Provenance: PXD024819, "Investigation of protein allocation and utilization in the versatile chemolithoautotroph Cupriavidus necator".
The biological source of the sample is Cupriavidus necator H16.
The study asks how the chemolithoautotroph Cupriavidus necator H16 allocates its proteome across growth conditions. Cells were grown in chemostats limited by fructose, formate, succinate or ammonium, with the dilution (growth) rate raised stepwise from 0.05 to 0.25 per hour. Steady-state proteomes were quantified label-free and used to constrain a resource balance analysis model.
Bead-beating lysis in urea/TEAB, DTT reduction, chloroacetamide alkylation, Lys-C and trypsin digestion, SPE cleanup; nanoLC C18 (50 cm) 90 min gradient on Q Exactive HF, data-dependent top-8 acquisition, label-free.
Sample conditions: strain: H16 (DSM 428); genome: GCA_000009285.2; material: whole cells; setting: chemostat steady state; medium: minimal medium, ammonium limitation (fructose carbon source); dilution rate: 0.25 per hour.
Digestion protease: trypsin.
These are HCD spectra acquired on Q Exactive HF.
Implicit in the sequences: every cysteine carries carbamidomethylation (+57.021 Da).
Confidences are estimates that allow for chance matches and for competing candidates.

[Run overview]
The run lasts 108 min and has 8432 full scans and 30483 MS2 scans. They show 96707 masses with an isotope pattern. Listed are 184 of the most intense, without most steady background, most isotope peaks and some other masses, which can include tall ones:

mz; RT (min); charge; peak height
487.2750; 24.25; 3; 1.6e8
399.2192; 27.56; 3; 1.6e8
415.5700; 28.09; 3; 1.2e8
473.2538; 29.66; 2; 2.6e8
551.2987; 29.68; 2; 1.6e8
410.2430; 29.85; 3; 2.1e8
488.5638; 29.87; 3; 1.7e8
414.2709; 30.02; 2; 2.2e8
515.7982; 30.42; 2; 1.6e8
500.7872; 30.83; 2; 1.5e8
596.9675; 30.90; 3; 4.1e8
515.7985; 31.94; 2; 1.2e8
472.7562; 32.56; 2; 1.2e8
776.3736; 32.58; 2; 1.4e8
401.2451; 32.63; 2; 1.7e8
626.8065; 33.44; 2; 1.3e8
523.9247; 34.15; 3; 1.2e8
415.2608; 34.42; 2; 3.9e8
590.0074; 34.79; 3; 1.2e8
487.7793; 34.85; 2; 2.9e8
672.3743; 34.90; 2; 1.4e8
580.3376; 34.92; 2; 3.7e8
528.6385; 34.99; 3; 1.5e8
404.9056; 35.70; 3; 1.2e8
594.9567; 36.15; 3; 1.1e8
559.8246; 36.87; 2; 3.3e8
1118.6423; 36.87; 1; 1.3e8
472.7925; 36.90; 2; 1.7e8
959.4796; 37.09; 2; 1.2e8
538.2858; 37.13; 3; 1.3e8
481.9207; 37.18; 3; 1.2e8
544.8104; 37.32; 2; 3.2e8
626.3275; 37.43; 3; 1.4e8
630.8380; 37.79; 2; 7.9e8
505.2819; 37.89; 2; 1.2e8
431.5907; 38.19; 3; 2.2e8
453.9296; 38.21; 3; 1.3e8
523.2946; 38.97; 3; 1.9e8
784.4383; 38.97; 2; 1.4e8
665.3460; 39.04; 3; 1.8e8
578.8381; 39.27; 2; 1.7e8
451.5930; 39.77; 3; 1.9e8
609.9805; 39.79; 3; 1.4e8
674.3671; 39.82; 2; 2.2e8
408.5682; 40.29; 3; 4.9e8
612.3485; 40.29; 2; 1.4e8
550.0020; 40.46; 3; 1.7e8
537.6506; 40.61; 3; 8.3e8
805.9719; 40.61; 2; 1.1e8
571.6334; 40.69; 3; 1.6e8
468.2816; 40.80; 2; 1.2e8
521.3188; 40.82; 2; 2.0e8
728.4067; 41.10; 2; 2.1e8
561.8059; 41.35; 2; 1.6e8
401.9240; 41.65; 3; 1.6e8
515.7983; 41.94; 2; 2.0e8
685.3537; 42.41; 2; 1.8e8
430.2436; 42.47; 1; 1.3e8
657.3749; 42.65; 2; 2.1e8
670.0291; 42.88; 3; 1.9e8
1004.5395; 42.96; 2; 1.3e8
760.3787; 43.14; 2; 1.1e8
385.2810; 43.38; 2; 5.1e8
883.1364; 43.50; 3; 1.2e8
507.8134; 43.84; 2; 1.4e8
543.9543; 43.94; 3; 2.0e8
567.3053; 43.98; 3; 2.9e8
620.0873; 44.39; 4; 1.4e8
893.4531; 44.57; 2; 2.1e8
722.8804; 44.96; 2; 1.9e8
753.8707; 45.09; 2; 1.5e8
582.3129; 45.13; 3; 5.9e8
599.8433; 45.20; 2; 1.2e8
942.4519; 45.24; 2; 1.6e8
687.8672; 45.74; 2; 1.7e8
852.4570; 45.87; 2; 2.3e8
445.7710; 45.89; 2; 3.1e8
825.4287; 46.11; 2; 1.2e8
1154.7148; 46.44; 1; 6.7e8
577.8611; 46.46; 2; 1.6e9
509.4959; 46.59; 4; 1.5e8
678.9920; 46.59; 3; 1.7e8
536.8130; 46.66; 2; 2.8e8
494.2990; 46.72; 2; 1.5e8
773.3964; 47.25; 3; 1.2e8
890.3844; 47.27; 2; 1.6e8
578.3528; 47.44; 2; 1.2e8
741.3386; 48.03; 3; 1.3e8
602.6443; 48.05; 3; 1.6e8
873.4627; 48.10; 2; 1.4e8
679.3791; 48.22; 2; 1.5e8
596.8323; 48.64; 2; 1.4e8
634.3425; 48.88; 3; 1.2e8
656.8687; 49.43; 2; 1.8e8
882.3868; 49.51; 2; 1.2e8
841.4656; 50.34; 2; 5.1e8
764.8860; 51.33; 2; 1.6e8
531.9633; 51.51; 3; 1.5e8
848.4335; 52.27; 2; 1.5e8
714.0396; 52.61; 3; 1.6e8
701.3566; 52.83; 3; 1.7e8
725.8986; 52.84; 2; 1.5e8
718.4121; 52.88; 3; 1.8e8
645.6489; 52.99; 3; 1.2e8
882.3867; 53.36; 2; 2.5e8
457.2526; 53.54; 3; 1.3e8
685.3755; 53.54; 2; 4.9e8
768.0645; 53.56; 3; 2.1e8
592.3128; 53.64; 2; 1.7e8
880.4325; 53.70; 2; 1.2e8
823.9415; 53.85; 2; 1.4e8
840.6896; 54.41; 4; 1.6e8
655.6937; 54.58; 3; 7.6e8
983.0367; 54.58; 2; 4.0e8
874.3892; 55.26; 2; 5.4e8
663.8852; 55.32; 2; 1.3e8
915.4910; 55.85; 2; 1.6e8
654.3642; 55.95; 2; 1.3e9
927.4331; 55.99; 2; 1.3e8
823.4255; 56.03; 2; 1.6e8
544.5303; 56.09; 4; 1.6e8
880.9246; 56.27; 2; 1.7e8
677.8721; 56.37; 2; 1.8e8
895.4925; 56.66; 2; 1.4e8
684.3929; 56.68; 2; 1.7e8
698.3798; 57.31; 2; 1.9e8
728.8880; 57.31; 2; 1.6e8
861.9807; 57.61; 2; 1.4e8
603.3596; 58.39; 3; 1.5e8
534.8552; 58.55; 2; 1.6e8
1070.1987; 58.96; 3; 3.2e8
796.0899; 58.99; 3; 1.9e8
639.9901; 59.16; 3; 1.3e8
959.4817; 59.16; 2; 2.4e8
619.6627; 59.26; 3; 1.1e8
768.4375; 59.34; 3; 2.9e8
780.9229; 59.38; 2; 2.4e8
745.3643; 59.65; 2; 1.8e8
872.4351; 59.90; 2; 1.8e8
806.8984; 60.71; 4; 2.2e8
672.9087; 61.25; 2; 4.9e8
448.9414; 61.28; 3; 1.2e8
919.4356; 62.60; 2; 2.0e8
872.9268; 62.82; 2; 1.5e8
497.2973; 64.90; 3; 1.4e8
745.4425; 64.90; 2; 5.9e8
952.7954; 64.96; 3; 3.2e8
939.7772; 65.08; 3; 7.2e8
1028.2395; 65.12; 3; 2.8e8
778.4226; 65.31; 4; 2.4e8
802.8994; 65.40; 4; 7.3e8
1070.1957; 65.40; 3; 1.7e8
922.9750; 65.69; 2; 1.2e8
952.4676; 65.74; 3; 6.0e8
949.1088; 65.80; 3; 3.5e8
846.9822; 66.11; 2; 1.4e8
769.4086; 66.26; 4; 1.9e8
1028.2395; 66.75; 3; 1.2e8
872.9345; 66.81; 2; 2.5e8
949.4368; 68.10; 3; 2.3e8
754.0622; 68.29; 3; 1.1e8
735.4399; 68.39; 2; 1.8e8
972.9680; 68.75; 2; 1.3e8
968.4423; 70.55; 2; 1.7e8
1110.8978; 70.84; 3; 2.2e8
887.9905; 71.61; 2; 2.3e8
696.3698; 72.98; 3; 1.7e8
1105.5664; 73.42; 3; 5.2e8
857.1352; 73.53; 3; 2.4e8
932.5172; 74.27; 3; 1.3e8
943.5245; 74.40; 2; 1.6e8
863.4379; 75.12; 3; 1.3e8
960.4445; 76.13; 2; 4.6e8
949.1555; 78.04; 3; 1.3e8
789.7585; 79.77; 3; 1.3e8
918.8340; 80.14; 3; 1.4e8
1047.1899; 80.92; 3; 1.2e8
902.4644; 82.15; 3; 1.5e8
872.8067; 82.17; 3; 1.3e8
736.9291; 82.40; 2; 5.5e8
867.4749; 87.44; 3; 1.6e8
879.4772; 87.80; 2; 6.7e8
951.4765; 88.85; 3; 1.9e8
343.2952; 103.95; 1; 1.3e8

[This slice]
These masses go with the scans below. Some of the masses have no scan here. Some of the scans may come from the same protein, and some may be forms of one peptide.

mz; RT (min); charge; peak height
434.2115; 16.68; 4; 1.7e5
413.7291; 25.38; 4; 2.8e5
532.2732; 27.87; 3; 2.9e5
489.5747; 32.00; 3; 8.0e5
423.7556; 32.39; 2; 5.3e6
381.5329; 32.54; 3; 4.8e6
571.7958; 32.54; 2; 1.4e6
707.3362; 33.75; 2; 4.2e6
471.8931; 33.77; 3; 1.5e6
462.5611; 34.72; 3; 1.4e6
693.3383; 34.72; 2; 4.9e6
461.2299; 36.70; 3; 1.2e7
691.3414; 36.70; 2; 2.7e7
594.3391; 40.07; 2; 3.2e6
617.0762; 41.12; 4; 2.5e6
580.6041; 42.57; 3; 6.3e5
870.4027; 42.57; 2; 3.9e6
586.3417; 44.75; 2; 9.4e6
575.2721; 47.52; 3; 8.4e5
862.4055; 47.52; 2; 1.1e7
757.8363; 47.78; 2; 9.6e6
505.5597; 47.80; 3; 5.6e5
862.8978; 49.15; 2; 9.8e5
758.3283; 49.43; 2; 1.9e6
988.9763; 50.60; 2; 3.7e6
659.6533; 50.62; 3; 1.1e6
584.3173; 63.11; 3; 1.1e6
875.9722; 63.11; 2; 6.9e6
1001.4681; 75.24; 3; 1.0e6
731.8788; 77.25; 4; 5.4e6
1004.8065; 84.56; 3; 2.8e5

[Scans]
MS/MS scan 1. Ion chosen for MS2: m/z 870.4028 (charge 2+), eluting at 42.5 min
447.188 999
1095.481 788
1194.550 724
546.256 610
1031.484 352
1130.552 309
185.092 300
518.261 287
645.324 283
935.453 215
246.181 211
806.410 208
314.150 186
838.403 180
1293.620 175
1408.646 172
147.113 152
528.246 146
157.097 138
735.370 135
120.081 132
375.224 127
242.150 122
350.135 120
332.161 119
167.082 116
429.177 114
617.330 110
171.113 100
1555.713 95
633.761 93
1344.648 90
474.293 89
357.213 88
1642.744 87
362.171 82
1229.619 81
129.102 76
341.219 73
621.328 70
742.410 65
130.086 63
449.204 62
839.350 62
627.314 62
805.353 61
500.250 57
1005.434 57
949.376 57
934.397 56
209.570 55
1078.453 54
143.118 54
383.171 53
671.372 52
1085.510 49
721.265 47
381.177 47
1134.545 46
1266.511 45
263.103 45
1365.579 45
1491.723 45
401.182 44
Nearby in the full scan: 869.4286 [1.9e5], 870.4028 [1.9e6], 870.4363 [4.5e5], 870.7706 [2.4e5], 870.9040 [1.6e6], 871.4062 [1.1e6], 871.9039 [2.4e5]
Best match: PSFDVVCEANM(+15.99)VEVK
Est. probability: 99%
Runners-up: none in contention
From: Nucleotide-binding protein H16_A3060 (H16_A3060, Q0K786)
Marked peaks: 120.081: immonium F; 129.102: y1-H2O; 130.086: y1-NH3; 147.113: y1; 157.097: a2; 167.082: b2-H2O; 185.092: b2; 246.181: y2; 263.103: internal FD; 314.150: b3-H2O; 332.161: b3; 350.135: internal SFD; 357.213: y3-H2O; 362.171: internal FDV; 375.224: y3; 429.177: b4-H2O; 447.188: b4; 449.204: internal SFDV; 474.293: y4; 518.261: a5; 528.246: b5-H2O; 546.256: b5; 617.330: a6; 621.328: y5; 627.314: b6-H2O; 645.324: b6; 671.372: y6-CH4SO; 735.370: y6; 742.410: y7-CH4SO; 805.353: b7; 806.410: y7; 838.403: prec-CH4SO++; 934.397: b8; 935.453: y8; 1005.434: b9; 1031.484: y9-CH4SO; 1078.453: y9-NH3; 1095.481: y9; 1130.552: y10-CH4SO; 1194.550: y10; 1229.619: y11-CH4SO; 1266.511: b11; 1293.620: y11; 1344.648: y12-CH4SO; 1365.579: b12; 1408.646: y12; 1491.723: y13-CH4SO; 1555.713: y13; 1642.744: y14

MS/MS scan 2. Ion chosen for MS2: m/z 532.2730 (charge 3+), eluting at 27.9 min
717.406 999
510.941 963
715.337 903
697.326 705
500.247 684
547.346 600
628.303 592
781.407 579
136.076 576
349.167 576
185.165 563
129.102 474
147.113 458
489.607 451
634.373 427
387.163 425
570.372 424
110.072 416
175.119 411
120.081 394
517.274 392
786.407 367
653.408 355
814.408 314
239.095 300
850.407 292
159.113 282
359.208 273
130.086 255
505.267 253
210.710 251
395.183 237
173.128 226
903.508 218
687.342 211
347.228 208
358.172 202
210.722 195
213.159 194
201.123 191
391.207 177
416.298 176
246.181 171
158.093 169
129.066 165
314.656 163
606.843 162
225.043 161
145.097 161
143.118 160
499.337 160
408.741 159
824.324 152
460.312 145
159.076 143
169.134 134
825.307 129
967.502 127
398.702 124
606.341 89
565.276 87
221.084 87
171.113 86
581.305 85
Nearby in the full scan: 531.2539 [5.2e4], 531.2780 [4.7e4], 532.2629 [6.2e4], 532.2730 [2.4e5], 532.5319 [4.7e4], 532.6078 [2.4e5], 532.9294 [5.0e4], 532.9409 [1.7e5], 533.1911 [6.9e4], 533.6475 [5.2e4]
Best match: RDDLQSVM(+15.99)AM(+15.99)LRK
Est. probability: 99%
Runners-up: none in contention
From: Nucleotide-binding protein H16_A3060 (H16_A3060, Q0K786)
Marked peaks: 129.102: y1-H2O; 130.086: y1-NH3; 147.113: y1; 314.656: b5++; 349.167: b6-H2O++; 358.172: b6++; 359.208: y6-CH4SO++; 387.163: b3; 391.207: y6++; 398.702: b7-H2O++; 416.298: y3; 499.337: y4-CH4SO; 500.247: b4; 510.941: prec-CH4SO+++; 570.372: y5-CH4SO; 628.303: b5; 634.373: y5; 687.342: a6; 697.326: b6-H2O; 715.337: b6; 717.406: y6-CH4SO; 781.407: y6; 786.407: a7; 814.408: b7; 903.508: y8-CH4SO; 967.502: y8

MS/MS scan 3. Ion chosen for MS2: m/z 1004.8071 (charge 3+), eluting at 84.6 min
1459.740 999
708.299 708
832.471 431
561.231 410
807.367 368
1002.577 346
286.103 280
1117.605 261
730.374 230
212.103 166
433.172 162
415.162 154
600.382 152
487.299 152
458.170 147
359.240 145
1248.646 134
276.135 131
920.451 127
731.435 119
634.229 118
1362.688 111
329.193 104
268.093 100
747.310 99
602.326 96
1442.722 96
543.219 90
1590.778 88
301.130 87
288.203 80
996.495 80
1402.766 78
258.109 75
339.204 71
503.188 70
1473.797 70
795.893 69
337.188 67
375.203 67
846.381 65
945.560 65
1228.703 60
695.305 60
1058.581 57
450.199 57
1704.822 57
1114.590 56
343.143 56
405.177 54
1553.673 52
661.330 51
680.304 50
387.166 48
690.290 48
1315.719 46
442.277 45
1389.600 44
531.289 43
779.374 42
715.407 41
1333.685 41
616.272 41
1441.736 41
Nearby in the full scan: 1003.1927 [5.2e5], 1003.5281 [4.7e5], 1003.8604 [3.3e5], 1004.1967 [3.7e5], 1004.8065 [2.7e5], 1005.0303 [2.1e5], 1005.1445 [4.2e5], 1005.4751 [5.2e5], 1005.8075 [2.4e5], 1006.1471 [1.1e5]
Best match: (+26.02)-DGSFQFVISDWNMPNMDGLTMLQAIR
Est. probability: 90%
Runners-up: none in contention
From: Chemotaxis protein CheY (cheY1, Q0K4M9)
Marked peaks: 212.103: internal PN; 258.109: a3; 268.093: b3-H2O; 276.135: internal FQ; 286.103: b3; 288.203: y2; 301.130: internal WN; 343.143: internal NMP; 359.240: y3; 375.203: internal QFV; 405.177: a4; 415.162: b4-H2O; 433.172: b4; 458.170: internal PNMD; 487.299: y4; 503.188: internal SDWN; 543.219: b5-H2O; 561.231: b5; 600.382: y5; 680.304: a6; 690.290: b6-H2O; 708.299: b6; 730.374: y13++; 779.374: a7; 795.893: y14++; 807.367: b7; 832.471: y7; 920.451: b8; 945.560: y8; 1002.577: y9; 1117.605: y10; 1248.646: y11; 1362.688: y12; 1441.736: y13-H2O; 1442.722: y13-NH3; 1459.740: y13; 1553.673: b13; 1590.778: y14; 1704.822: y15

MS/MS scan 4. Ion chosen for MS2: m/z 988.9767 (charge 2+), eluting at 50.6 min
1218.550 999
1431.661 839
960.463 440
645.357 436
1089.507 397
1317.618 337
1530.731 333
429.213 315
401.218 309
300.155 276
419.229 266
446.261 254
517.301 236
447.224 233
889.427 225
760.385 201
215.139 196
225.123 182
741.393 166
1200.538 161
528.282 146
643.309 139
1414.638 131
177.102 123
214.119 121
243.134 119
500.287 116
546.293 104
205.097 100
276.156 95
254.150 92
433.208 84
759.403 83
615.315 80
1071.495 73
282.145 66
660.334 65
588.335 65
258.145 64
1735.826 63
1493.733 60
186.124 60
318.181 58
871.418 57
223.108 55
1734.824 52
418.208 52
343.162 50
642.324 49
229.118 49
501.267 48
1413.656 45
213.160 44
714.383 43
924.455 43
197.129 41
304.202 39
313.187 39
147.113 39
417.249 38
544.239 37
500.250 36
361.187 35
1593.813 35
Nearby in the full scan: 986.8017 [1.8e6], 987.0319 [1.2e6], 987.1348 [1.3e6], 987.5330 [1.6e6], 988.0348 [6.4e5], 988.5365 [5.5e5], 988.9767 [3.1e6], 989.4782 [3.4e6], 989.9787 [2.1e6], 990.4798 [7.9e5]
Best match: ELGFVNVEEAEDGAAGLEK
Est. probability: 99%
Runners-up: none in contention
From: Chemotaxis protein CheY (cheY1, Q0K4M9)
Marked peaks: 147.113: y1; 177.102: internal GF-CO; 186.124: internal VN-CO; 205.097: internal GF; 214.119: internal VN; 215.139: a2; 225.123: b2-H2O; 229.118: internal VE; 243.134: b2; 258.145: y2-H2O; 276.156: y2; 282.145: b3-H2O; 300.155: b3; 313.187: internal VNV; 318.181: internal LGF; 343.162: internal NVE; 361.187: internal FVN; 417.249: internal LGFV; 418.208: internal GFVN; 419.229: a4; 429.213: b4-H2O; 446.261: y4; 447.224: b4; 517.301: y5; 528.282: b5-H2O; 546.293: b5; 588.335: y6; 642.324: b6-H2O; 643.309: b6-NH3; 645.357: y7; 660.334: b6; 741.393: b7-H2O; 759.403: b7; 760.385: y8; 871.418: b8-NH3; 889.427: y9; 924.455: y18++; 960.463: y10; 1071.495: b10-NH3; 1089.507: y11; 1200.538: b11-NH3; 1218.550: y12; 1317.618: y13; 1413.656: y14-H2O; 1414.638: y14-NH3; 1431.661: y14; 1530.731: y15; 1734.824: y17; 1735.826: y17 iso1

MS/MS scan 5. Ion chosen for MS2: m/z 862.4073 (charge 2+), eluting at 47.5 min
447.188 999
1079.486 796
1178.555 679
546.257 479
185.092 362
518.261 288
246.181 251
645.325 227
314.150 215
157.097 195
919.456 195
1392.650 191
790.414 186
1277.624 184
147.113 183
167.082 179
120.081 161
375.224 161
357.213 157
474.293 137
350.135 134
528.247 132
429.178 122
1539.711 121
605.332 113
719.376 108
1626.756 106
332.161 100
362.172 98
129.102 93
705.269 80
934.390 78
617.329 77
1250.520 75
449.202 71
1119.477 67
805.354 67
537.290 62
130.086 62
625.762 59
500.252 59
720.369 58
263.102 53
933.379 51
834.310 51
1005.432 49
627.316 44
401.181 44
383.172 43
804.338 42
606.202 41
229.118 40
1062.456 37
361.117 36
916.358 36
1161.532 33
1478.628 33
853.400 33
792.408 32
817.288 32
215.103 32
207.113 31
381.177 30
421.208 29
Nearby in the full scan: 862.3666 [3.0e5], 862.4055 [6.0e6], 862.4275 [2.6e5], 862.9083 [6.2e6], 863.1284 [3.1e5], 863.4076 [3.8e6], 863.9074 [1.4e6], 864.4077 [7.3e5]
Relative to scan 1, the neutral mass is about 15.99 Da lighter. The peaks in common include that scan's b6, b7, b8, b9, y1, y2, y3 and y4. Moved by the same mass: scan 1's b11 to 1250.520, y5 to 605.332, y6 to 719.376, y7 to 790.414, y8 to 919.456.
Best match: PSFDVVCEANMVEVK
Est. probability: 99%
Runners-up: none in contention
From: Nucleotide-binding protein H16_A3060 (H16_A3060, Q0K786)
Marked peaks: 120.081: immonium F; 129.102: y1-H2O; 130.086: y1-NH3; 147.113: y1; 157.097: a2; 167.082: b2-H2O; 185.092: b2; 215.103: internal DV; 229.118: internal VE; 246.181: y2; 263.102: internal FD; 314.150: b3-H2O; 332.161: b3; 350.135: internal SFD; 357.213: y3-H2O; 361.117: internal CEA; 362.172: internal FDV; 375.224: y3; 429.178: b4-H2O; 447.188: b4; 449.202: internal SFDV; 474.293: y4; 518.261: a5; 528.247: b5-H2O; 546.257: b5; 605.332: y5; 617.329: a6; 627.316: b6-H2O; 645.325: b6; 719.376: y6; 790.414: y7; 805.354: b7; 853.400: prec-H2O++; 919.456: y8; 934.390: b8; 1005.432: b9; 1062.456: y9-NH3; 1079.486: y9; 1119.477: b10; 1161.532: y10-NH3; 1178.555: y10; 1250.520: b11; 1277.624: y11; 1392.650: y12; 1478.628: b13; 1539.711: y13; 1626.756: y14

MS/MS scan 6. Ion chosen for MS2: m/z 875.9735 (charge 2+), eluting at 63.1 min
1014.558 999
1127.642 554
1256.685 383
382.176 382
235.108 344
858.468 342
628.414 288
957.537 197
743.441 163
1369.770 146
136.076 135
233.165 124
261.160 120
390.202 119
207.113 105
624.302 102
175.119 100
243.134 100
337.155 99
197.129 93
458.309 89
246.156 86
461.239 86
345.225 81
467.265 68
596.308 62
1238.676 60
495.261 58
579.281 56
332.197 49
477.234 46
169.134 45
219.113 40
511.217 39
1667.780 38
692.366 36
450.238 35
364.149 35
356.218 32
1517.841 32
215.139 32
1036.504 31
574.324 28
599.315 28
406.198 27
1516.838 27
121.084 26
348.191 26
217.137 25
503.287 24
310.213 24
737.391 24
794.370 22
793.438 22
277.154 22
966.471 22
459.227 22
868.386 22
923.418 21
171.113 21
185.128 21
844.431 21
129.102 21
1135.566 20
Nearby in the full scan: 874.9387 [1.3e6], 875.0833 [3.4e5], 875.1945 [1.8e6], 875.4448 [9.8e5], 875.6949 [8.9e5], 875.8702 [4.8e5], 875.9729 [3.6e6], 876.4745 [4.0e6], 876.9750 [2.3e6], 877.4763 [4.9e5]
Best match: YAFLELGVDDGIIVAR
Est. probability: 99%
Runners-up: none in contention
From: Isocitrate lyase (iclA, Q0K9L3)
Marked peaks: 136.076: immonium Y; 171.113: internal LG; 175.119: y1; 207.113: a2; 215.139: internal LE-CO; 219.113: internal AF; 233.165: internal FL-CO; 235.108: b2; 243.134: internal LE; 246.156: y2; 261.160: internal FL; 332.197: internal AFL; 345.225: y3; 356.218: internal LEL; 382.176: b3; 390.202: internal FLE; 458.309: y4; 461.239: internal AFLE; 467.265: a4; 495.261: b4; 503.287: internal FLEL; 596.308: a5; 624.302: b5; 628.414: y6; 737.391: b6; 743.441: y7; 858.468: y8; 957.537: y9; 1014.558: y10; 1127.642: y11; 1238.676: y12-H2O; 1256.685: y12; 1369.770: y13; 1516.838: y14; 1517.841: y14 iso1

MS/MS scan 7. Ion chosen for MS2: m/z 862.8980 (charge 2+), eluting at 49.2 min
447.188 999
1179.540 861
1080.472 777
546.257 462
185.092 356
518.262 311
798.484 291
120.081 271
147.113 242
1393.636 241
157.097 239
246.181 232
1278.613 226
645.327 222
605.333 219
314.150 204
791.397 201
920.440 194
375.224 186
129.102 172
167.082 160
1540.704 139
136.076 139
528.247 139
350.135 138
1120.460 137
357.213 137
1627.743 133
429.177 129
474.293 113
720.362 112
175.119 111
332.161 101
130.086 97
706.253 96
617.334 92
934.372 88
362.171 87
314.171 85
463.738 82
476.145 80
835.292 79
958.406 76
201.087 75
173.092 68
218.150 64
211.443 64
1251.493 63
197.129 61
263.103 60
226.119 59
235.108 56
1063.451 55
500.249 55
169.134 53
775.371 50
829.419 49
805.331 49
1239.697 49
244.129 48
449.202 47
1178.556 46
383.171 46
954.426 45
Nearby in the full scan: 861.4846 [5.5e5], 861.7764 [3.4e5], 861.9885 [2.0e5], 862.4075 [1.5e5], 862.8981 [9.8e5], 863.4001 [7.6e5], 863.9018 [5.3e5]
Relative to scan 5, the neutral mass is about 0.98 Da heavier. The peaks in common include that scan's b4, b5, b6, y1, y2, y3, y4 and y5. Moved by the same mass: scan 5's b10 to 1120.460, b11 to 1251.493, y6 to 720.362, y7 to 791.397, y8 to 920.440.
Best match: PSFDVVCEAN(+0.98)MVEVK
Est. probability: 99%
Runners-up: none in contention
From: Nucleotide-binding protein H16_A3060 (H16_A3060, Q0K786)
Marked peaks: 120.081: immonium F; 129.102: y1-H2O; 130.086: y1-NH3; 147.113: y1; 157.097: a2; 167.082: b2-H2O; 173.092: internal EA-CO; 185.092: b2; 201.087: internal EA; 235.108: internal SF; 246.181: y2; 263.103: internal FD; 314.150: b3-H2O; 314.171: internal DVV; 332.161: b3; 350.135: internal SFD; 357.213: y3-H2O; 362.171: internal FDV; 375.224: y3; 429.177: b4-H2O; 447.188: b4; 449.202: internal SFDV; 474.293: y4; 476.145: internal CEAN(+0.98); 518.262: a5; 528.247: b5-H2O; 546.257: b5; 605.333: y5; 617.334: a6; 645.327: b6; 720.362: y6; 791.397: y7; 920.440: y8; 1063.451: y9-NH3; 1080.472: y9; 1120.460: b10; 1179.540: y10; 1251.493: b11; 1278.613: y11; 1393.636: y12; 1540.704: y13; 1627.743: y14

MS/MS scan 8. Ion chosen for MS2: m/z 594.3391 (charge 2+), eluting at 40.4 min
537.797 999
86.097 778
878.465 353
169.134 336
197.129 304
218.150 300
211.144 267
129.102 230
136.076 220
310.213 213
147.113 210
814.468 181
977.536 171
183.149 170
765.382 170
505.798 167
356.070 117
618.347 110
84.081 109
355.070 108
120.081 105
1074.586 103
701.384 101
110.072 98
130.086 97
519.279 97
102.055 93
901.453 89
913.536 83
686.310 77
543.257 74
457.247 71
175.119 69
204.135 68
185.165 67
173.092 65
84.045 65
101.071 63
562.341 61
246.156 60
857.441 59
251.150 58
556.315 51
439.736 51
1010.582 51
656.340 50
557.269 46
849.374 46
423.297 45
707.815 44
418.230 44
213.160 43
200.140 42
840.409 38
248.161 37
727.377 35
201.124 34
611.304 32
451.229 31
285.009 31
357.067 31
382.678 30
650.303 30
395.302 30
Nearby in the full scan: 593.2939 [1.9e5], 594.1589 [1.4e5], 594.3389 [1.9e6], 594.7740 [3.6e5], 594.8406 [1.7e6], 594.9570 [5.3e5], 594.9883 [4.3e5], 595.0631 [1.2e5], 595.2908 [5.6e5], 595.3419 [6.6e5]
Best match: IPVLM(+15.99)VTAEAK
Est. probability: 99%
Runners-up: none in contention
From: Chemotaxis protein CheY (cheY1, Q0K4M9)
Marked peaks: 84.045: immonium E-H2O; 84.081: immonium K-NH3; 86.097: immonium L/I; 102.055: immonium E; 129.102: y1-H2O; 130.086: y1-NH3; 147.113: y1; 169.134: internal PV-CO; 173.092: internal TA; 183.149: a2; 185.165: internal VL-CO; 197.129: internal PV; 200.140: y2-H2O; 201.124: y2-NH3; 211.144: b2; 213.160: internal VL; 218.150: y2; 310.213: b3; 395.302: a4; 418.230: y4; 423.297: b4; 439.736: y8++; 457.247: internal PVLM(+15.99); 505.798: y10-CH4SO++; 519.279: y5; 537.797: y10++; 556.315: internal PVLM(+15.99)V; 562.341: prec-CH4SO++; 618.347: y6; 701.384: y7-CH4SO; 765.382: y7; 814.468: y8-CH4SO; 878.465: y8; 913.536: y9-CH4SO; 977.536: y9; 1074.586: y10

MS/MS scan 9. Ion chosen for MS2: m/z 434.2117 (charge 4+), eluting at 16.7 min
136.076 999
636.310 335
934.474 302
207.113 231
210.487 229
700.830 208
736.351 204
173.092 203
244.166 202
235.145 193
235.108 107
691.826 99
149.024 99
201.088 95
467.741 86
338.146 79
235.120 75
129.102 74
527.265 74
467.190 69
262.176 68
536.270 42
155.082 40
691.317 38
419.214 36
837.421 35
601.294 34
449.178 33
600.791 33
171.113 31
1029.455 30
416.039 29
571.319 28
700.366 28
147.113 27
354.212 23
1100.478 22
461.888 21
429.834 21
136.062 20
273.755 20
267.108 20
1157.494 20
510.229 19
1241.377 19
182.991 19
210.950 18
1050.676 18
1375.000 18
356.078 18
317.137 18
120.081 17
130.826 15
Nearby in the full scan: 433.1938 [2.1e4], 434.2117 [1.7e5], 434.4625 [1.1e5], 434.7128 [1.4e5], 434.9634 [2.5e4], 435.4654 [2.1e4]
Best match: VYAEAEHPHEAQQPK
Est. probability: 99%
Runners-up: none in contention
From: Large ribosomal subunit protein uL13 (rplM, Q0KED9)
Marked peaks: 129.102: y1-H2O; 136.076: immonium Y; 147.113: y1; 173.092: internal AE-CO; 201.088: internal AE; 207.113: internal YA-CO; 235.108: internal YA; 235.120: internal HP; 235.145: a2; 244.166: y2; 267.108: internal EH; 338.146: internal AEH; 354.212: y3-H2O; 419.214: y7++; 467.190: internal EAEH; 467.741: y8++; 527.265: y9-H2O++; 536.270: y9++; 571.319: y5; 600.791: y10++; 601.294: y10++ iso1; 636.310: y11++; 691.317: internal PHEAQQ; 691.826: y12-H2O++; 700.366: y6; 700.830: y12++; 736.351: y13++; 837.421: y7; 934.474: y8

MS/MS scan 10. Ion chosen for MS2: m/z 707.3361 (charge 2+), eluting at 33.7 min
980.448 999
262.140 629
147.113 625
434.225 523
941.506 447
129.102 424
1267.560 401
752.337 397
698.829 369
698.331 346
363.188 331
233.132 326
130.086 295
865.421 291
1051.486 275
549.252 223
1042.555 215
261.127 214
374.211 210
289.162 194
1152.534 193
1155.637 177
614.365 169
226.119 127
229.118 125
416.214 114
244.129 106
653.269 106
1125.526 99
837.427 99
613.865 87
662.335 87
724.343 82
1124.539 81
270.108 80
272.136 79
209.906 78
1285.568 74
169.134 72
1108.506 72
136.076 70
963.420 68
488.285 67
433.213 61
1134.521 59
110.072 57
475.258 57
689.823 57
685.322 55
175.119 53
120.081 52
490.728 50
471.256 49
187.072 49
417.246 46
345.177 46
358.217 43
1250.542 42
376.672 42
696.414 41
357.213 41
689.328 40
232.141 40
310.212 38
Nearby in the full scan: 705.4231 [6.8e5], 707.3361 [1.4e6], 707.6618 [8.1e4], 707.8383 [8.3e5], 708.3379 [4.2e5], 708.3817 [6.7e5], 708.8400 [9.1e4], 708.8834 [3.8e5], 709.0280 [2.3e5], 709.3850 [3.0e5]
Best match: RDW(+31.99)YVIDATDK
Est. probability: 85%
Runners-up: none in contention
From: Large ribosomal subunit protein uL13 (rplM, Q0KED9)
Marked peaks: 129.102: y1-H2O; 130.086: y1-NH3; 136.076: immonium Y; 147.113: y1; 187.072: internal DA; 229.118: internal ID; 244.129: y2-H2O; 262.140: y2; 272.136: b2; 345.177: y3-H2O; 363.188: y3; 376.672: b5++; 416.214: y4-H2O; 433.213: b6++; 434.225: y4; 490.728: b7++; 549.252: y5; 653.269: b4; 662.335: y6; 698.331: prec-H2O++; 698.829: prec-NH3++; 724.343: a5; 752.337: b5; 837.427: a6; 865.421: b6; 963.420: b7-NH3; 980.448: b7; 1051.486: b8; 1124.539: a9; 1134.521: b9-H2O; 1152.534: b9; 1250.542: b10-NH3; 1267.560: b10

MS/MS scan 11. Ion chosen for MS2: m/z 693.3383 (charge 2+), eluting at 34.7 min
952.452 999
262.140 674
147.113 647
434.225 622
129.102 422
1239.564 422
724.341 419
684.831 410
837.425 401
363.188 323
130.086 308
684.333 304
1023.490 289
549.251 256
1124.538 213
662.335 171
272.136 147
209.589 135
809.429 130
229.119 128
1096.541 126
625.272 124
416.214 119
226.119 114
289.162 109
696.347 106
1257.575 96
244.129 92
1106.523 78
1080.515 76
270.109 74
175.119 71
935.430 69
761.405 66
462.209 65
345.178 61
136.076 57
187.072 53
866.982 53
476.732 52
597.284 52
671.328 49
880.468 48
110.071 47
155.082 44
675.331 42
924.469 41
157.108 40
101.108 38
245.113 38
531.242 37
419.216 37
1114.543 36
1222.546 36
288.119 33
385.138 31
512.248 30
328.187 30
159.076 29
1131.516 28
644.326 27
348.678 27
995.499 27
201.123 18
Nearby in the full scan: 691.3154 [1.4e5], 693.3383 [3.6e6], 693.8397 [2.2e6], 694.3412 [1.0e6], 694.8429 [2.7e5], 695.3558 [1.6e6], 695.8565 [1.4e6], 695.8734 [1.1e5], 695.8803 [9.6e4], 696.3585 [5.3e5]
Against scan 10, this peptide measures about 28.00 Da lighter. The peaks in common include that scan's b2, y1, y2, y3, y4, y5 and y6. Shifted by that mass, divided by the ion's charge: that scan's b4 to 625.272, b5 to 724.341, b6 to 837.425, b6++ to 419.216, b7 to 952.452.
Best match: RDW(+3.99)YVIDATDK
Est. probability: 90%
Runners-up: none in contention
From: Large ribosomal subunit protein uL13 (rplM, Q0KED9)
Marked peaks: 101.108: immonium K; 129.102: y1-H2O; 130.086: y1-NH3; 136.076: immonium Y; 147.113: y1; 159.076: internal DA-CO; 187.072: internal DA; 201.123: internal ID-CO; 229.119: internal ID; 244.129: y2-H2O; 245.113: y2-NH3; 262.140: y2; 270.109: internal DAT-H2O; 272.136: b2; 288.119: internal DAT; 328.187: internal VID; 345.178: y3-H2O; 363.188: y3; 416.214: y4-H2O; 419.216: b6++; 434.225: y4; 462.209: b3; 476.732: b7++; 512.248: b8++; 531.242: y5-H2O; 549.251: y5; 625.272: b4; 644.326: y6-H2O; 662.335: y6; 684.333: prec-H2O++; 684.831: prec-NH3++; 696.347: a5; 724.341: b5; 761.405: y7; 809.429: a6; 837.425: b6; 924.469: y8; 935.430: b7-NH3; 952.452: b7; 995.499: a8; 1023.490: b8; 1096.541: y9-H2O; 1106.523: b9-H2O; 1114.543: y9; 1124.538: b9; 1222.546: b10-NH3; 1239.564: b10

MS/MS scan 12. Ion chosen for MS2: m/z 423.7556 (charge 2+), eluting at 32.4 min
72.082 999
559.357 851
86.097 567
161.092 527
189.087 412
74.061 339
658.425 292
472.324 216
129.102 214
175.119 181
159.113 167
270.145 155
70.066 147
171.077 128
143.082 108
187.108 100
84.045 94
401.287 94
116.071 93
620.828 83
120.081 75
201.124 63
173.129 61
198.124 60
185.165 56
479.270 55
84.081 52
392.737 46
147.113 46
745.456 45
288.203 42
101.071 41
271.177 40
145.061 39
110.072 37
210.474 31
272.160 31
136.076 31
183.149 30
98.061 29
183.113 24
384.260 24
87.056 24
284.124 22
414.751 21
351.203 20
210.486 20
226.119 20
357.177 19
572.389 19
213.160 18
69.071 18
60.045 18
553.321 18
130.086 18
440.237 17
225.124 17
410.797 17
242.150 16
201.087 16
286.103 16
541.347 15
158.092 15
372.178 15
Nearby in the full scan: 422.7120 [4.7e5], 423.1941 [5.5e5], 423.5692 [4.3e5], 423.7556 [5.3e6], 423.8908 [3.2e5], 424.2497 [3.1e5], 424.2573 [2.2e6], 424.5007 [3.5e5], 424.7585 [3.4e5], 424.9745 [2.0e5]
Best match: TSVSALIR
Est. probability: 99%
Runners-up: none in contention
From: Isocitrate lyase (iclA, Q0K9L3)
Marked peaks: 60.045: immonium S; 72.082: immonium V; 74.061: a1; 86.097: immonium L/I; 158.092: y1-NH3; 159.113: internal SV-CO; 161.092: a2; 171.077: b2-H2O; 175.119: y1; 187.108: internal SV; 189.087: b2; 270.145: b3-H2O; 271.177: y2-NH3; 272.160: internal SAL; 288.203: y2; 357.177: b4-H2O; 384.260: y3-NH3; 401.287: y3; 414.751: prec-H2O++; 472.324: y4; 541.347: y5-H2O; 559.357: y5; 658.425: y6; 745.456: y7

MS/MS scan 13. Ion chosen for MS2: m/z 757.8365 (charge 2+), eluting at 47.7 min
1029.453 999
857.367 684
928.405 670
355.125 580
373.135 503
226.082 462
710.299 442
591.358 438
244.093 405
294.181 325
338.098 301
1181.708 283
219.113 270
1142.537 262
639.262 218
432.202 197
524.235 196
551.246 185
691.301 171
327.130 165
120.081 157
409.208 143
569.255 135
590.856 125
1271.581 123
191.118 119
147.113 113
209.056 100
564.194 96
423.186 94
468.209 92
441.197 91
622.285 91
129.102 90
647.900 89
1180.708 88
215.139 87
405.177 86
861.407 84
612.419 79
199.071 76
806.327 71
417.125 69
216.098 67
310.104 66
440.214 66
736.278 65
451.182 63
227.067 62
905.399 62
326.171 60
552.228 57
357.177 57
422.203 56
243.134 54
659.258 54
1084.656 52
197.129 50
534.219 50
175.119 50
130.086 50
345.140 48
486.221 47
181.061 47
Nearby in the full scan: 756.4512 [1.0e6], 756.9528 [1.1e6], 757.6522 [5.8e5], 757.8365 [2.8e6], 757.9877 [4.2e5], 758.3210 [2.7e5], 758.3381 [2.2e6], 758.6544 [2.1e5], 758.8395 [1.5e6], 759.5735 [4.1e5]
Best match: ENELTAFADDDFK
Est. probability: 99%
Runners-up: none in contention
From: Nucleotide-binding protein H16_A3060 (H16_A3060, Q0K786)
Marked peaks: 120.081: immonium F; 129.102: y1-H2O; 130.086: y1-NH3; 147.113: y1; 191.118: internal AF-CO; 197.129: internal LT-H2O; 215.139: internal LT; 216.098: a2; 219.113: internal AF; 226.082: b2-H2O; 227.067: b2-NH3; 243.134: internal EL; 244.093: b2; 294.181: y2; 345.140: a3; 355.125: b3-H2O; 357.177: internal NEL; 373.135: b3; 405.177: internal AFAD; 409.208: y3; 417.125: internal ADDD; 468.209: b4-H2O; 486.221: b4; 524.235: y4; 569.255: b5-H2O; 639.262: y5; 710.299: y6; 857.367: y7; 928.405: y8; 1029.453: y9; 1142.537: y10; 1271.581: y11

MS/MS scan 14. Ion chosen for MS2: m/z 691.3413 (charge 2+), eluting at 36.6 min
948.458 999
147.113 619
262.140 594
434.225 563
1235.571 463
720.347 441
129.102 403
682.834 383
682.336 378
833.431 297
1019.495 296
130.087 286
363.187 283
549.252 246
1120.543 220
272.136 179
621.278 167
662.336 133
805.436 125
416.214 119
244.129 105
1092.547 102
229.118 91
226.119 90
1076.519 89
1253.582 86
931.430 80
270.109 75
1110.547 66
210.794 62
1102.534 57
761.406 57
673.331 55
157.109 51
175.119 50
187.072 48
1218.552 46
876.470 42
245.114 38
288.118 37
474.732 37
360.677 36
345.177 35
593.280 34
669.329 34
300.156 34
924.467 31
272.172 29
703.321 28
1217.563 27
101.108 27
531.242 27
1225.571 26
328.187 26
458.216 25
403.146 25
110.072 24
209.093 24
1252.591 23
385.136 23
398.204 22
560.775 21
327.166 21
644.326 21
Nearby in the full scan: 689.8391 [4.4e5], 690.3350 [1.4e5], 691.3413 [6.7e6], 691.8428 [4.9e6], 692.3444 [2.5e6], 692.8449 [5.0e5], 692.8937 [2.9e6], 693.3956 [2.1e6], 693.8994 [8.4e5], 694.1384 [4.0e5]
Compared with scan 11, the neutral mass is about 3.99 Da lighter. Recurring here: scan 11's y1, y2, y3, y4, y5, y6, y7 and y8. Moved by the same mass: that scan's b3 to 458.216, b4 to 621.278, b5 to 720.347, b6 to 833.431, b7 to 948.458.
Best match: RDWYVIDATDK
Est. probability: 99%
Runners-up: none in contention
From: Large ribosomal subunit protein uL13 (rplM, Q0KED9)
Marked peaks: 101.108: immonium K; 129.102: y1-H2O; 130.087: y1-NH3; 147.113: y1; 187.072: internal DA; 229.118: internal ID; 244.129: y2-H2O; 245.114: y2-NH3; 262.140: y2; 270.109: internal DAT-H2O; 272.136: b2; 288.118: internal DAT; 300.156: internal IDA; 328.187: internal VID; 345.177: y3-H2O; 360.677: b5++; 363.187: y3; 403.146: internal DATD; 416.214: y4-H2O; 434.225: y4; 458.216: b3; 474.732: b7++; 531.242: y5-H2O; 549.252: y5; 560.775: b9++; 593.280: a4; 621.278: b4; 644.326: y6-H2O; 662.336: y6; 682.336: prec-H2O++; 682.834: prec-NH3++; 703.321: b5-NH3; 720.347: b5; 761.406: y7; 805.436: a6; 833.431: b6; 924.467: y8; 931.430: b7-NH3; 948.458: b7; 1019.495: b8; 1092.547: a9; 1102.534: b9-H2O; 1110.547: y9; 1120.543: b9; 1217.563: b10-H2O; 1218.552: b10-NH3; 1225.571: y10; 1235.571: b10

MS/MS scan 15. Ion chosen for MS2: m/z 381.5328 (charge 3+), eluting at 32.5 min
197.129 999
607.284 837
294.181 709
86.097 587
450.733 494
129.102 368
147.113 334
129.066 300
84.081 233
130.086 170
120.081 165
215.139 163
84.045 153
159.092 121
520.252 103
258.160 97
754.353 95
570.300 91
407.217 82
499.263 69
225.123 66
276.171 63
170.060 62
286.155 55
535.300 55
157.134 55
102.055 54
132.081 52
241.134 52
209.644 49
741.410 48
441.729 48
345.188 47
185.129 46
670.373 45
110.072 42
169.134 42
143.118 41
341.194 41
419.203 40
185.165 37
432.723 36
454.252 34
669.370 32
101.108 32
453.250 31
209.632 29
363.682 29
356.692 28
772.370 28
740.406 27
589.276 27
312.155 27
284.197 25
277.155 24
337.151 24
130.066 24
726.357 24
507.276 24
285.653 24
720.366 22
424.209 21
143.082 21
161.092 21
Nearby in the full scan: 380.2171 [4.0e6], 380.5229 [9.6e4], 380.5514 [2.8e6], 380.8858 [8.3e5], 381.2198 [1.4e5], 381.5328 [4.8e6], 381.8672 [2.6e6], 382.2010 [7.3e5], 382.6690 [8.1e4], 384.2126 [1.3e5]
Best match: EISTRFDFK
Est. probability: 99%
Runners-up: none in contention
From: Nucleotide-binding protein H16_A3060 (H16_A3060, Q0K786)
Marked peaks: 84.045: immonium E-H2O; 84.081: immonium K-NH3; 86.097: immonium L/I; 101.108: immonium K; 102.055: a1; 120.081: immonium F; 129.102: y1-H2O; 130.086: y1-NH3; 147.113: y1; 215.139: a2; 225.123: b2-H2O; 276.171: y2-H2O; 277.155: y2-NH3; 294.181: y2; 312.155: b3-H2O; 345.188: internal STR; 356.692: y5++; 407.217: y6++; 419.203: internal RFD; 441.729: y7-H2O++; 450.733: y7++; 507.276: y8++; 520.252: internal TRFD
Probably co-isolated: WVLAVAGTHGK/3 at m/z 380.22, with 286.155: b2; 341.194: y3; 499.263: y5; 570.300: y6; 669.370: y7; 740.406: y8

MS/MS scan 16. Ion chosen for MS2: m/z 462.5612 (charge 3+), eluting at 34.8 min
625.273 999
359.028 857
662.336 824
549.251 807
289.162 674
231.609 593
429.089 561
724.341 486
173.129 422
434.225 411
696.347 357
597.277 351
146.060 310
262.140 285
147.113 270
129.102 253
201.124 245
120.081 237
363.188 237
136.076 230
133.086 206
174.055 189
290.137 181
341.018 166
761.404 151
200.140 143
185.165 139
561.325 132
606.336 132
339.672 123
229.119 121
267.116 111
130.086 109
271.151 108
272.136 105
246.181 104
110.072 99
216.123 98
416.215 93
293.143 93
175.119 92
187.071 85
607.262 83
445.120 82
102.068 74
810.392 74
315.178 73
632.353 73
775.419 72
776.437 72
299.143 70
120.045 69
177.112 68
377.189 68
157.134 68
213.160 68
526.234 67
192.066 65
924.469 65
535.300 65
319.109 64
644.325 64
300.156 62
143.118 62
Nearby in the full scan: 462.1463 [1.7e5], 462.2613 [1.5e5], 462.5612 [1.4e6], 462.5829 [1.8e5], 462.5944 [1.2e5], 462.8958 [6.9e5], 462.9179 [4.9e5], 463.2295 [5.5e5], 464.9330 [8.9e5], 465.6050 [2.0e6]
Same neutral mass as scan 11, in a different charge state and at about the same time. The peaks in common include that scan's y1, y2, y3, y4, y5, y6, y7 and y8.
Best match: RDW(+3.99)YVIDATDK
Est. probability: 90%
Runners-up: none in contention
From: Large ribosomal subunit protein uL13 (rplM, Q0KED9)
Marked peaks: 129.102: y1-H2O; 130.086: y1-NH3; 136.076: immonium Y; 147.113: y1; 185.165: internal VI-CO; 187.071: internal DA; 201.124: internal ID-CO; 213.160: internal VI; 229.119: internal ID; 231.609: b3++; 262.140: y2; 272.136: b2; 300.156: internal IDA; 363.188: y3; 416.215: y4-H2O; 434.225: y4; 549.251: y5; 597.277: a4; 607.262: b4-H2O; 625.273: b4; 644.325: y6-H2O; 662.336: y6; 696.347: a5; 724.341: b5; 761.404: y7; 924.469: y8

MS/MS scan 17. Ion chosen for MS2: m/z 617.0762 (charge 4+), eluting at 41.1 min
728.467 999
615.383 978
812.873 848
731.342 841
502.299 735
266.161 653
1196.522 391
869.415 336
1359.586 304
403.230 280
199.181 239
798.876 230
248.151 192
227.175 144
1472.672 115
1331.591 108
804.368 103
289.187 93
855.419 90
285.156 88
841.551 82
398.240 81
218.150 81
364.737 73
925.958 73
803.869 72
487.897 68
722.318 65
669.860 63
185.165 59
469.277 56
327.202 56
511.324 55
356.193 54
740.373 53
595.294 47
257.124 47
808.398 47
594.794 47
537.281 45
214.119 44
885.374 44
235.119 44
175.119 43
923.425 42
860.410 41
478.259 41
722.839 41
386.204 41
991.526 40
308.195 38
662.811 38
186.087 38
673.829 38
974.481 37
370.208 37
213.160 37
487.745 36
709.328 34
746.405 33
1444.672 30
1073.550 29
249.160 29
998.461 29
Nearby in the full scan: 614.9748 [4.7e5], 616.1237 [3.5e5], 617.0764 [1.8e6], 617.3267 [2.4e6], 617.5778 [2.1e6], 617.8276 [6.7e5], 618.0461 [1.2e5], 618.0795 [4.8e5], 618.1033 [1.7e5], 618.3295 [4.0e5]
Best match: HKPEFTPHVDTGDYIIIVNAAK
Est. probability: 99%
Runners-up: none in contention
From: Large ribosomal subunit protein uL13 (rplM, Q0KED9)
Marked peaks: 185.165: internal IV-CO; 186.087: internal NA; 199.181: internal II-CO; 213.160: internal IV; 214.119: internal VN; 218.150: y2; 227.175: internal II; 235.119: internal PH; 248.151: b2-H2O; 257.124: internal NAA; 266.161: b2; 285.156: internal VNA; 289.187: y3; 308.195: y6++; 327.202: internal IVN; 356.193: internal VNAA; 364.737: y7++; 386.204: y4-NH3; 398.240: internal IVNA; 403.230: y4; 487.745: b8++; 487.897: b13+++; 502.299: y5; 537.281: b9++; 594.794: b10++; 595.294: b10++ iso1; 615.383: y6; 673.829: b12++; 709.328: internal PEFTPH; 728.467: y7; 731.342: b13++; 740.373: b6; 746.405: y14++; 803.869: b14-H2O++; 804.368: b14-H2O++ iso1; 812.873: b14++; 841.551: y8; 860.410: b15-H2O++; 869.415: b15++; 925.958: b16++; 974.481: b8; 1073.550: b9

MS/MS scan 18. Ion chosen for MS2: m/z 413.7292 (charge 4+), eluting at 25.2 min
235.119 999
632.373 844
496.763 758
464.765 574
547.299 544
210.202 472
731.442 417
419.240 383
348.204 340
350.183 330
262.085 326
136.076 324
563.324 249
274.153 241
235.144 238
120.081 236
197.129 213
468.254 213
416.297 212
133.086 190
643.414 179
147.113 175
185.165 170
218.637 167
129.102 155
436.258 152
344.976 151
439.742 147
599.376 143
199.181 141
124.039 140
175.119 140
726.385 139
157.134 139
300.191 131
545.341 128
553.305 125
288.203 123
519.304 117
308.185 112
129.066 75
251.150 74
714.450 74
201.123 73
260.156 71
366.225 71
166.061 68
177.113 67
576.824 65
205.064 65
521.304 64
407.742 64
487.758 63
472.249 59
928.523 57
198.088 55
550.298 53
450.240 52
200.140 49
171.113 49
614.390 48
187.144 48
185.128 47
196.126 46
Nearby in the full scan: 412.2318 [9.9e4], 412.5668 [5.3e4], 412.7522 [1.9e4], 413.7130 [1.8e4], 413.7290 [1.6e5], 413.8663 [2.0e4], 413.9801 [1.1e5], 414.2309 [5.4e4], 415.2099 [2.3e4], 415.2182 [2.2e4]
Best match: PHIAQIGGM(+15.99)VSEIRK
Est. probability: 99%
Runners-up: none in contention
From: Isocitrate lyase (iclA, Q0K9L3)
Marked peaks: 129.102: y1-H2O; 147.113: y1; 157.134: internal IA-CO; 171.113: internal IG; 185.128: internal IA; 200.140: y3-NH3++; 205.064: internal GM(+15.99); 235.119: b2; 251.150: internal HI; 262.085: internal GGM(+15.99); 274.153: b5++; 348.204: b3; 366.225: y6++; 407.742: y7-CH4SO++; 416.297: y3; 419.240: b4; 439.742: y7++; 464.765: y9-CH4SO++; 468.254: y8++; 487.758: y9-H2O++; 496.763: y9++; 519.304: a5; 521.304: y10-CH4SO++; 545.341: y4; 547.299: b5; 553.305: y10++; 632.373: y5; 731.442: y6; 928.523: y9-CH4SO

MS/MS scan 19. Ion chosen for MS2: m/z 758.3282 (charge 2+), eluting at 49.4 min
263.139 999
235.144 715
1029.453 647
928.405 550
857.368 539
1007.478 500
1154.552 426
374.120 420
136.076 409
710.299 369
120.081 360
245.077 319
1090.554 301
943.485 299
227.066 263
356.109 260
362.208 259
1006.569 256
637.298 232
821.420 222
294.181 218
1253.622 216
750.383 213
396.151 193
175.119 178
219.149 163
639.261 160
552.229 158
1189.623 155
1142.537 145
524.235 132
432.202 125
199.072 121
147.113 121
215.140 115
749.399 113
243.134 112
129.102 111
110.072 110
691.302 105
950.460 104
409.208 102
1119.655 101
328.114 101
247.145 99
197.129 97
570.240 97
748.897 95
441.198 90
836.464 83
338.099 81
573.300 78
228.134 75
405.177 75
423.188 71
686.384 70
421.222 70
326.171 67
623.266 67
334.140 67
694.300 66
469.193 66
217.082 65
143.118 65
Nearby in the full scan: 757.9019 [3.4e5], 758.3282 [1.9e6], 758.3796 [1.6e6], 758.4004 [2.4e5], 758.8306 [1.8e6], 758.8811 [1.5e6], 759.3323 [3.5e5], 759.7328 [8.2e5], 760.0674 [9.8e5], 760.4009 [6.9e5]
Compared with scan 13, this peptide measures about 0.98 Da heavier. Recurring here: that scan's y3, y4, y5, y6, y7, y8, y9 and y10. Shifted by that mass: scan 13's b2 to 245.077, b3 to 374.120.
Best match: EN(+0.98)ELTAFADDDFK
Est. probability: 98%
Runners-up: none in contention
From: Nucleotide-binding protein H16_A3060 (H16_A3060, Q0K786)
Marked peaks: 120.081: immonium F; 129.102: y1-H2O; 147.113: y1; 217.082: a2; 227.066: b2-H2O; 245.077: b2; 294.181: y2; 334.140: internal FAD; 356.109: b3-H2O; 374.120: b3; 405.177: internal AFAD; 409.208: y3; 469.193: b4-H2O; 524.235: y4; 570.240: b5-H2O; 639.261: y5; 710.299: y6; 857.368: y7; 928.405: y8; 1029.453: y9; 1142.537: y10

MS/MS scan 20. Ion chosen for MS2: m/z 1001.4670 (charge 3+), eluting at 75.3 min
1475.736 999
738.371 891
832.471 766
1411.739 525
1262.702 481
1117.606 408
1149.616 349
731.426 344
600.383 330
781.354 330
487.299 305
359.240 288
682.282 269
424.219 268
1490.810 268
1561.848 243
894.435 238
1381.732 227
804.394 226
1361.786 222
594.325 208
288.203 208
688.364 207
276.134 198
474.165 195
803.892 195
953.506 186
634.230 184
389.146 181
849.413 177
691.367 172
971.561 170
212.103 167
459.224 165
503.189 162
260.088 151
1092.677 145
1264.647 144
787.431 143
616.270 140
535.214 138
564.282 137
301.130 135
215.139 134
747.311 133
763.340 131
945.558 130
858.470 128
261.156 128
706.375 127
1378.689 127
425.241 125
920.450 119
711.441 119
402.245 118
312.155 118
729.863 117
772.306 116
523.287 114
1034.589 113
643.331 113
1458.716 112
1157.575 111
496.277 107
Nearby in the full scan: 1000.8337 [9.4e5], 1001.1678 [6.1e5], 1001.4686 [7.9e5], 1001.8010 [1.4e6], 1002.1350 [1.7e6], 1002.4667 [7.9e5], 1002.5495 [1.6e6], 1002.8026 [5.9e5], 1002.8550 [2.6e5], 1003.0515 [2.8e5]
Relative to scan 3, this peptide measures about 10.02 Da lighter. The peaks in common include scan 3's y2, y3, y4, y5, y7, y8 and y10.
Best match: DGSFQFVISDWNMPNM(+15.99)DGLTMLQAIR
Est. probability: 99%
Runners-up: none in contention
From: Chemotaxis protein CheY (cheY1, Q0K4M9)
Marked peaks: 212.103: internal PN; 215.139: internal LT; 260.088: b3; 276.134: internal FQ; 288.203: y2; 301.130: internal WN; 359.240: y3; 389.146: b4-H2O; 474.165: internal PNM(+15.99)D; 487.299: y4; 503.189: internal SDWN; 535.214: b5; 600.383: y5; 682.282: b6; 706.375: y13-CH4SO++; 729.863: y13-NH3++; 731.426: y6; 738.371: y13++; 763.340: b7-H2O; 781.354: b7; 803.892: y14++; 804.394: y14++ iso1; 832.471: y7; 894.435: b8; 945.558: y8; 1117.606: y10; 1264.647: y11; 1378.689: y12; 1411.739: y13-CH4SO; 1458.716: y13-NH3; 1475.736: y13

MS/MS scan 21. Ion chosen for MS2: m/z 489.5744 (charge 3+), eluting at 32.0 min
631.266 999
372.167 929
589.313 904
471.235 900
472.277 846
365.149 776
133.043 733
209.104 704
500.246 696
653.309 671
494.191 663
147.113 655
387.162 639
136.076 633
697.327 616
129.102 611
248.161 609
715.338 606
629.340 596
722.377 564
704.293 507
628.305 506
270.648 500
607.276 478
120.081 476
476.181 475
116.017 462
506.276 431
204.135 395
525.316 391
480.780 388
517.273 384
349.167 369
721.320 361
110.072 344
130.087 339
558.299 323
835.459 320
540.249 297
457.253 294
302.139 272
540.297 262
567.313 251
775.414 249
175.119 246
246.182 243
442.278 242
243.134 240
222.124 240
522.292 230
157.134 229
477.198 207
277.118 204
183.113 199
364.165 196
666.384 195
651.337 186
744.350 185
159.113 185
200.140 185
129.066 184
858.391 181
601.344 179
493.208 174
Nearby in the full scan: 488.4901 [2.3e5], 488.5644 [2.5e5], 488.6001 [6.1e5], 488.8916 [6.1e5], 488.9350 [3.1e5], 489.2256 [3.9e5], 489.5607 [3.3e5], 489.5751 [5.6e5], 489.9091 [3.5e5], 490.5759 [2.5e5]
Against scan 2, the neutral mass is about 128.10 Da lighter. The peaks in common include scan 2's b3, b4, b5 and b6. Shifted by that mass: that scan's y5 to 506.276 (y4 here), y6 to 653.309 (y5 here).
Best match: RDDLQSVM(+15.99)AM(+15.99)LR
Est. probability: 99%
Runners-up: none in contention
From: Nucleotide-binding protein H16_A3060 (H16_A3060, Q0K786)
Marked peaks: 175.119: y1; 349.167: b6-H2O++; 387.162: b3; 442.278: y4-CH4SO; 500.246: b4; 506.276: y4; 589.313: y5-CH4SO; 628.305: b5; 653.309: y5; 697.327: b6-H2O; 715.338: b6; 775.414: y7-CH4SO
Probably co-isolated: RATQTAIAEFEVK/3 at m/z 488.60, with 147.113: y1; 246.182: y2; 457.253: b4; 522.292: y4; 558.299: b5; 629.340: b6; 651.337: y5; 722.377: y6; 835.459: y7

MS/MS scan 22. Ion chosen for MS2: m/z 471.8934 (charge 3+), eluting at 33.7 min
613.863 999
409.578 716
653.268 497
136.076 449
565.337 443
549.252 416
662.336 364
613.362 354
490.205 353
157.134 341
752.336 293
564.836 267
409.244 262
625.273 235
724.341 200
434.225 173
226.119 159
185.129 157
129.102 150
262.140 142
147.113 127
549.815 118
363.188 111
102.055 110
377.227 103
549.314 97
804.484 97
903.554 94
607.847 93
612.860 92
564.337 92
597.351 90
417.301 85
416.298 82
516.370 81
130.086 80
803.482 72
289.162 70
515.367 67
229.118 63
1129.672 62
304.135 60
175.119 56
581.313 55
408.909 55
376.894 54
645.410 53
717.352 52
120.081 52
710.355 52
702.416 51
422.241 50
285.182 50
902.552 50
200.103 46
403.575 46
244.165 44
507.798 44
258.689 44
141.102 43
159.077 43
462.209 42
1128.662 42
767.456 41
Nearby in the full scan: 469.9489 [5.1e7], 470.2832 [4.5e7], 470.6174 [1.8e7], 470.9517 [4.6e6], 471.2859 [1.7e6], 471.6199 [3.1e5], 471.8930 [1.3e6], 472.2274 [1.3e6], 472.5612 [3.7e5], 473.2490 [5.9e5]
Same neutral mass as scan 10, at another charge and at about the same time. The peaks in common include scan 10's b4, b5, y1, y2, y3, y4, y5 and y6.
Best match: RDW(+31.99)YVIDATDK
Est. probability: 85%
Runners-up: none in contention
From: Large ribosomal subunit protein uL13 (rplM, Q0KED9)
Marked peaks: 129.102: y1-H2O; 130.086: y1-NH3; 136.076: immonium Y; 147.113: y1; 262.140: y2; 363.188: y3; 434.225: y4; 462.209: a3; 490.205: b3; 549.252: y5; 625.273: b10-H2O++; 653.268: b4; 662.336: y6; 724.341: a5; 752.336: b5

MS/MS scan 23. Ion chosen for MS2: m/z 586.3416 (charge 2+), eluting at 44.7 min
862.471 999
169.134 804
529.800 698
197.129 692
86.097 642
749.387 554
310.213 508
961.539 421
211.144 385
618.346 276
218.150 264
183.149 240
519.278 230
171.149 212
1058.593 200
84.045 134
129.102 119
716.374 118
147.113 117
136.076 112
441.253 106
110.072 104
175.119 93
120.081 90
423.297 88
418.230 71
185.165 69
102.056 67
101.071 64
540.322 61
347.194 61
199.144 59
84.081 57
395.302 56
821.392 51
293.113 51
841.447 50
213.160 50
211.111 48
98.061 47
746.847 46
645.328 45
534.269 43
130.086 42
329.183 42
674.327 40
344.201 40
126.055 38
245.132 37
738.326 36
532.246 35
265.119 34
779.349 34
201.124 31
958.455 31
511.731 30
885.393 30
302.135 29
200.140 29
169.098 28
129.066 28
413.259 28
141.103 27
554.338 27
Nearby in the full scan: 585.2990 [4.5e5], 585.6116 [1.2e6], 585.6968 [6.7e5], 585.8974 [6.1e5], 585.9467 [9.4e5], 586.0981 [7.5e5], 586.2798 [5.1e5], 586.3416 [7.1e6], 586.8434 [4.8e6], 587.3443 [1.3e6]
Against scan 8, the neutral mass is about 16.00 Da lighter. The peaks in common include scan 8's b2, b3, b4, y1, y2, y4, y5 and y6. Moved by the same mass, divided by the ion's charge: that scan's y7 to 749.387, y8 to 862.471, y9 to 961.539, y10 to 1058.593, y10++ to 529.800.
Best match: IPVLMVTAEAK
Est. probability: 99%
Runners-up: none in contention
From: Chemotaxis protein CheY (cheY1, Q0K4M9)
Marked peaks: 84.045: immonium E-H2O; 84.081: immonium K-NH3; 86.097: immonium L/I; 102.056: immonium E; 129.102: y1-H2O; 130.086: y1-NH3; 147.113: y1; 169.134: internal PV-CO; 183.149: a2; 185.165: internal VL-CO; 197.129: internal PV; 200.140: y2-H2O; 201.124: y2-NH3; 211.144: b2; 213.160: internal VL; 218.150: y2; 245.132: internal LM; 302.135: internal TAE; 310.213: b3; 329.183: y3-H2O; 344.201: internal VLM; 347.194: y3; 395.302: a4; 418.230: y4; 423.297: b4; 441.253: internal PVLM; 519.278: y5; 529.800: y10++; 540.322: internal PVLMV; 554.338: b5; 618.346: y6; 749.387: y7; 862.471: y8; 961.539: y9; 1058.593: y10

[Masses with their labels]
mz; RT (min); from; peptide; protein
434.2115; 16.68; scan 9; VYAEAEHPHEAQQPK; rplM
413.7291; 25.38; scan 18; PHIAQIGGM(+15.99)VSEIRK; iclA
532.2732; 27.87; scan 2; RDDLQSVM(+15.99)AM(+15.99)LRK; H16_A3060
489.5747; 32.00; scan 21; RDDLQSVM(+15.99)AM(+15.99)LR; H16_A3060
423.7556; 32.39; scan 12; TSVSALIR; iclA
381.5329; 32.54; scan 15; EISTRFDFK; H16_A3060
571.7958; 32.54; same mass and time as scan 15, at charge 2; EISTRFDFK; H16_A3060
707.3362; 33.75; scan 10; RDW(+31.99)YVIDATDK; rplM
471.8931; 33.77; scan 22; RDW(+31.99)YVIDATDK; rplM
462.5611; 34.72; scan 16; RDW(+3.99)YVIDATDK; rplM
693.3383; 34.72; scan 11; RDW(+3.99)YVIDATDK; rplM
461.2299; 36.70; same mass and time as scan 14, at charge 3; RDWYVIDATDK; rplM
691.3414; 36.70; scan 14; RDWYVIDATDK; rplM
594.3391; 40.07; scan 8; IPVLM(+15.99)VTAEAK; cheY1
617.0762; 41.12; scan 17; HKPEFTPHVDTGDYIIIVNAAK; rplM
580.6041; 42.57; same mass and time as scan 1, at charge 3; PSFDVVCEANM(+15.99)VEVK; H16_A3060
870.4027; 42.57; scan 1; PSFDVVCEANM(+15.99)VEVK; H16_A3060
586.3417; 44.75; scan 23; IPVLMVTAEAK; cheY1
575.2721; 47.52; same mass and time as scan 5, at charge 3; PSFDVVCEANMVEVK; H16_A3060
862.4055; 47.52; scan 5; PSFDVVCEANMVEVK; H16_A3060
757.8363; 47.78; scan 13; ENELTAFADDDFK; H16_A3060
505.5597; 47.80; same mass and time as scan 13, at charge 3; ENELTAFADDDFK; H16_A3060
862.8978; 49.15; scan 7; PSFDVVCEAN(+0.98)MVEVK; H16_A3060
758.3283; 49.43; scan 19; EN(+0.98)ELTAFADDDFK; H16_A3060
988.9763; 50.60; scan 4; ELGFVNVEEAEDGAAGLEK; cheY1
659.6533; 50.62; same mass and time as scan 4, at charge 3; ELGFVNVEEAEDGAAGLEK; cheY1
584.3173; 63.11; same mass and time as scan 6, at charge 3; YAFLELGVDDGIIVAR; iclA
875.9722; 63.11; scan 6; YAFLELGVDDGIIVAR; iclA
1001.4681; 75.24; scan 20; DGSFQFVISDWNMPNM(+15.99)DGLTMLQAIR; cheY1
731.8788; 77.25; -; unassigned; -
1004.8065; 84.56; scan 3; (+26.02)-DGSFQFVISDWNMPNMDGLTMLQAIR; cheY1

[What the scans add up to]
- Scans 1, 2, 5, 7, 13, 15, 19 and 21: 5 peptides of Nucleotide-binding protein H16_A3060 (H16_A3060, Q0K786). These scans cover residues 2-16, 25-33, 43-55 and 135-147 of its 161 residues.
- Scans 3, 4, 8, 20 and 23: 3 peptides of Chemotaxis protein CheY (cheY1, Q0K4M9). These scans cover residues 26-44, 47-72 and 80-90 of its 128 residues.
- Scans 6, 12 and 18: 3 peptides of Isocitrate lyase (iclA, Q0K9L3). These scans cover residues 124-131, 241-256 and 352-366 of its 526 residues.
- Scans 9, 10, 11, 14, 16, 17 and 22: 3 peptides of Large ribosomal subunit protein uL13 (rplM, Q0KED9). These scans cover residues 13-23, 40-61 and 124-138 of its 142 residues.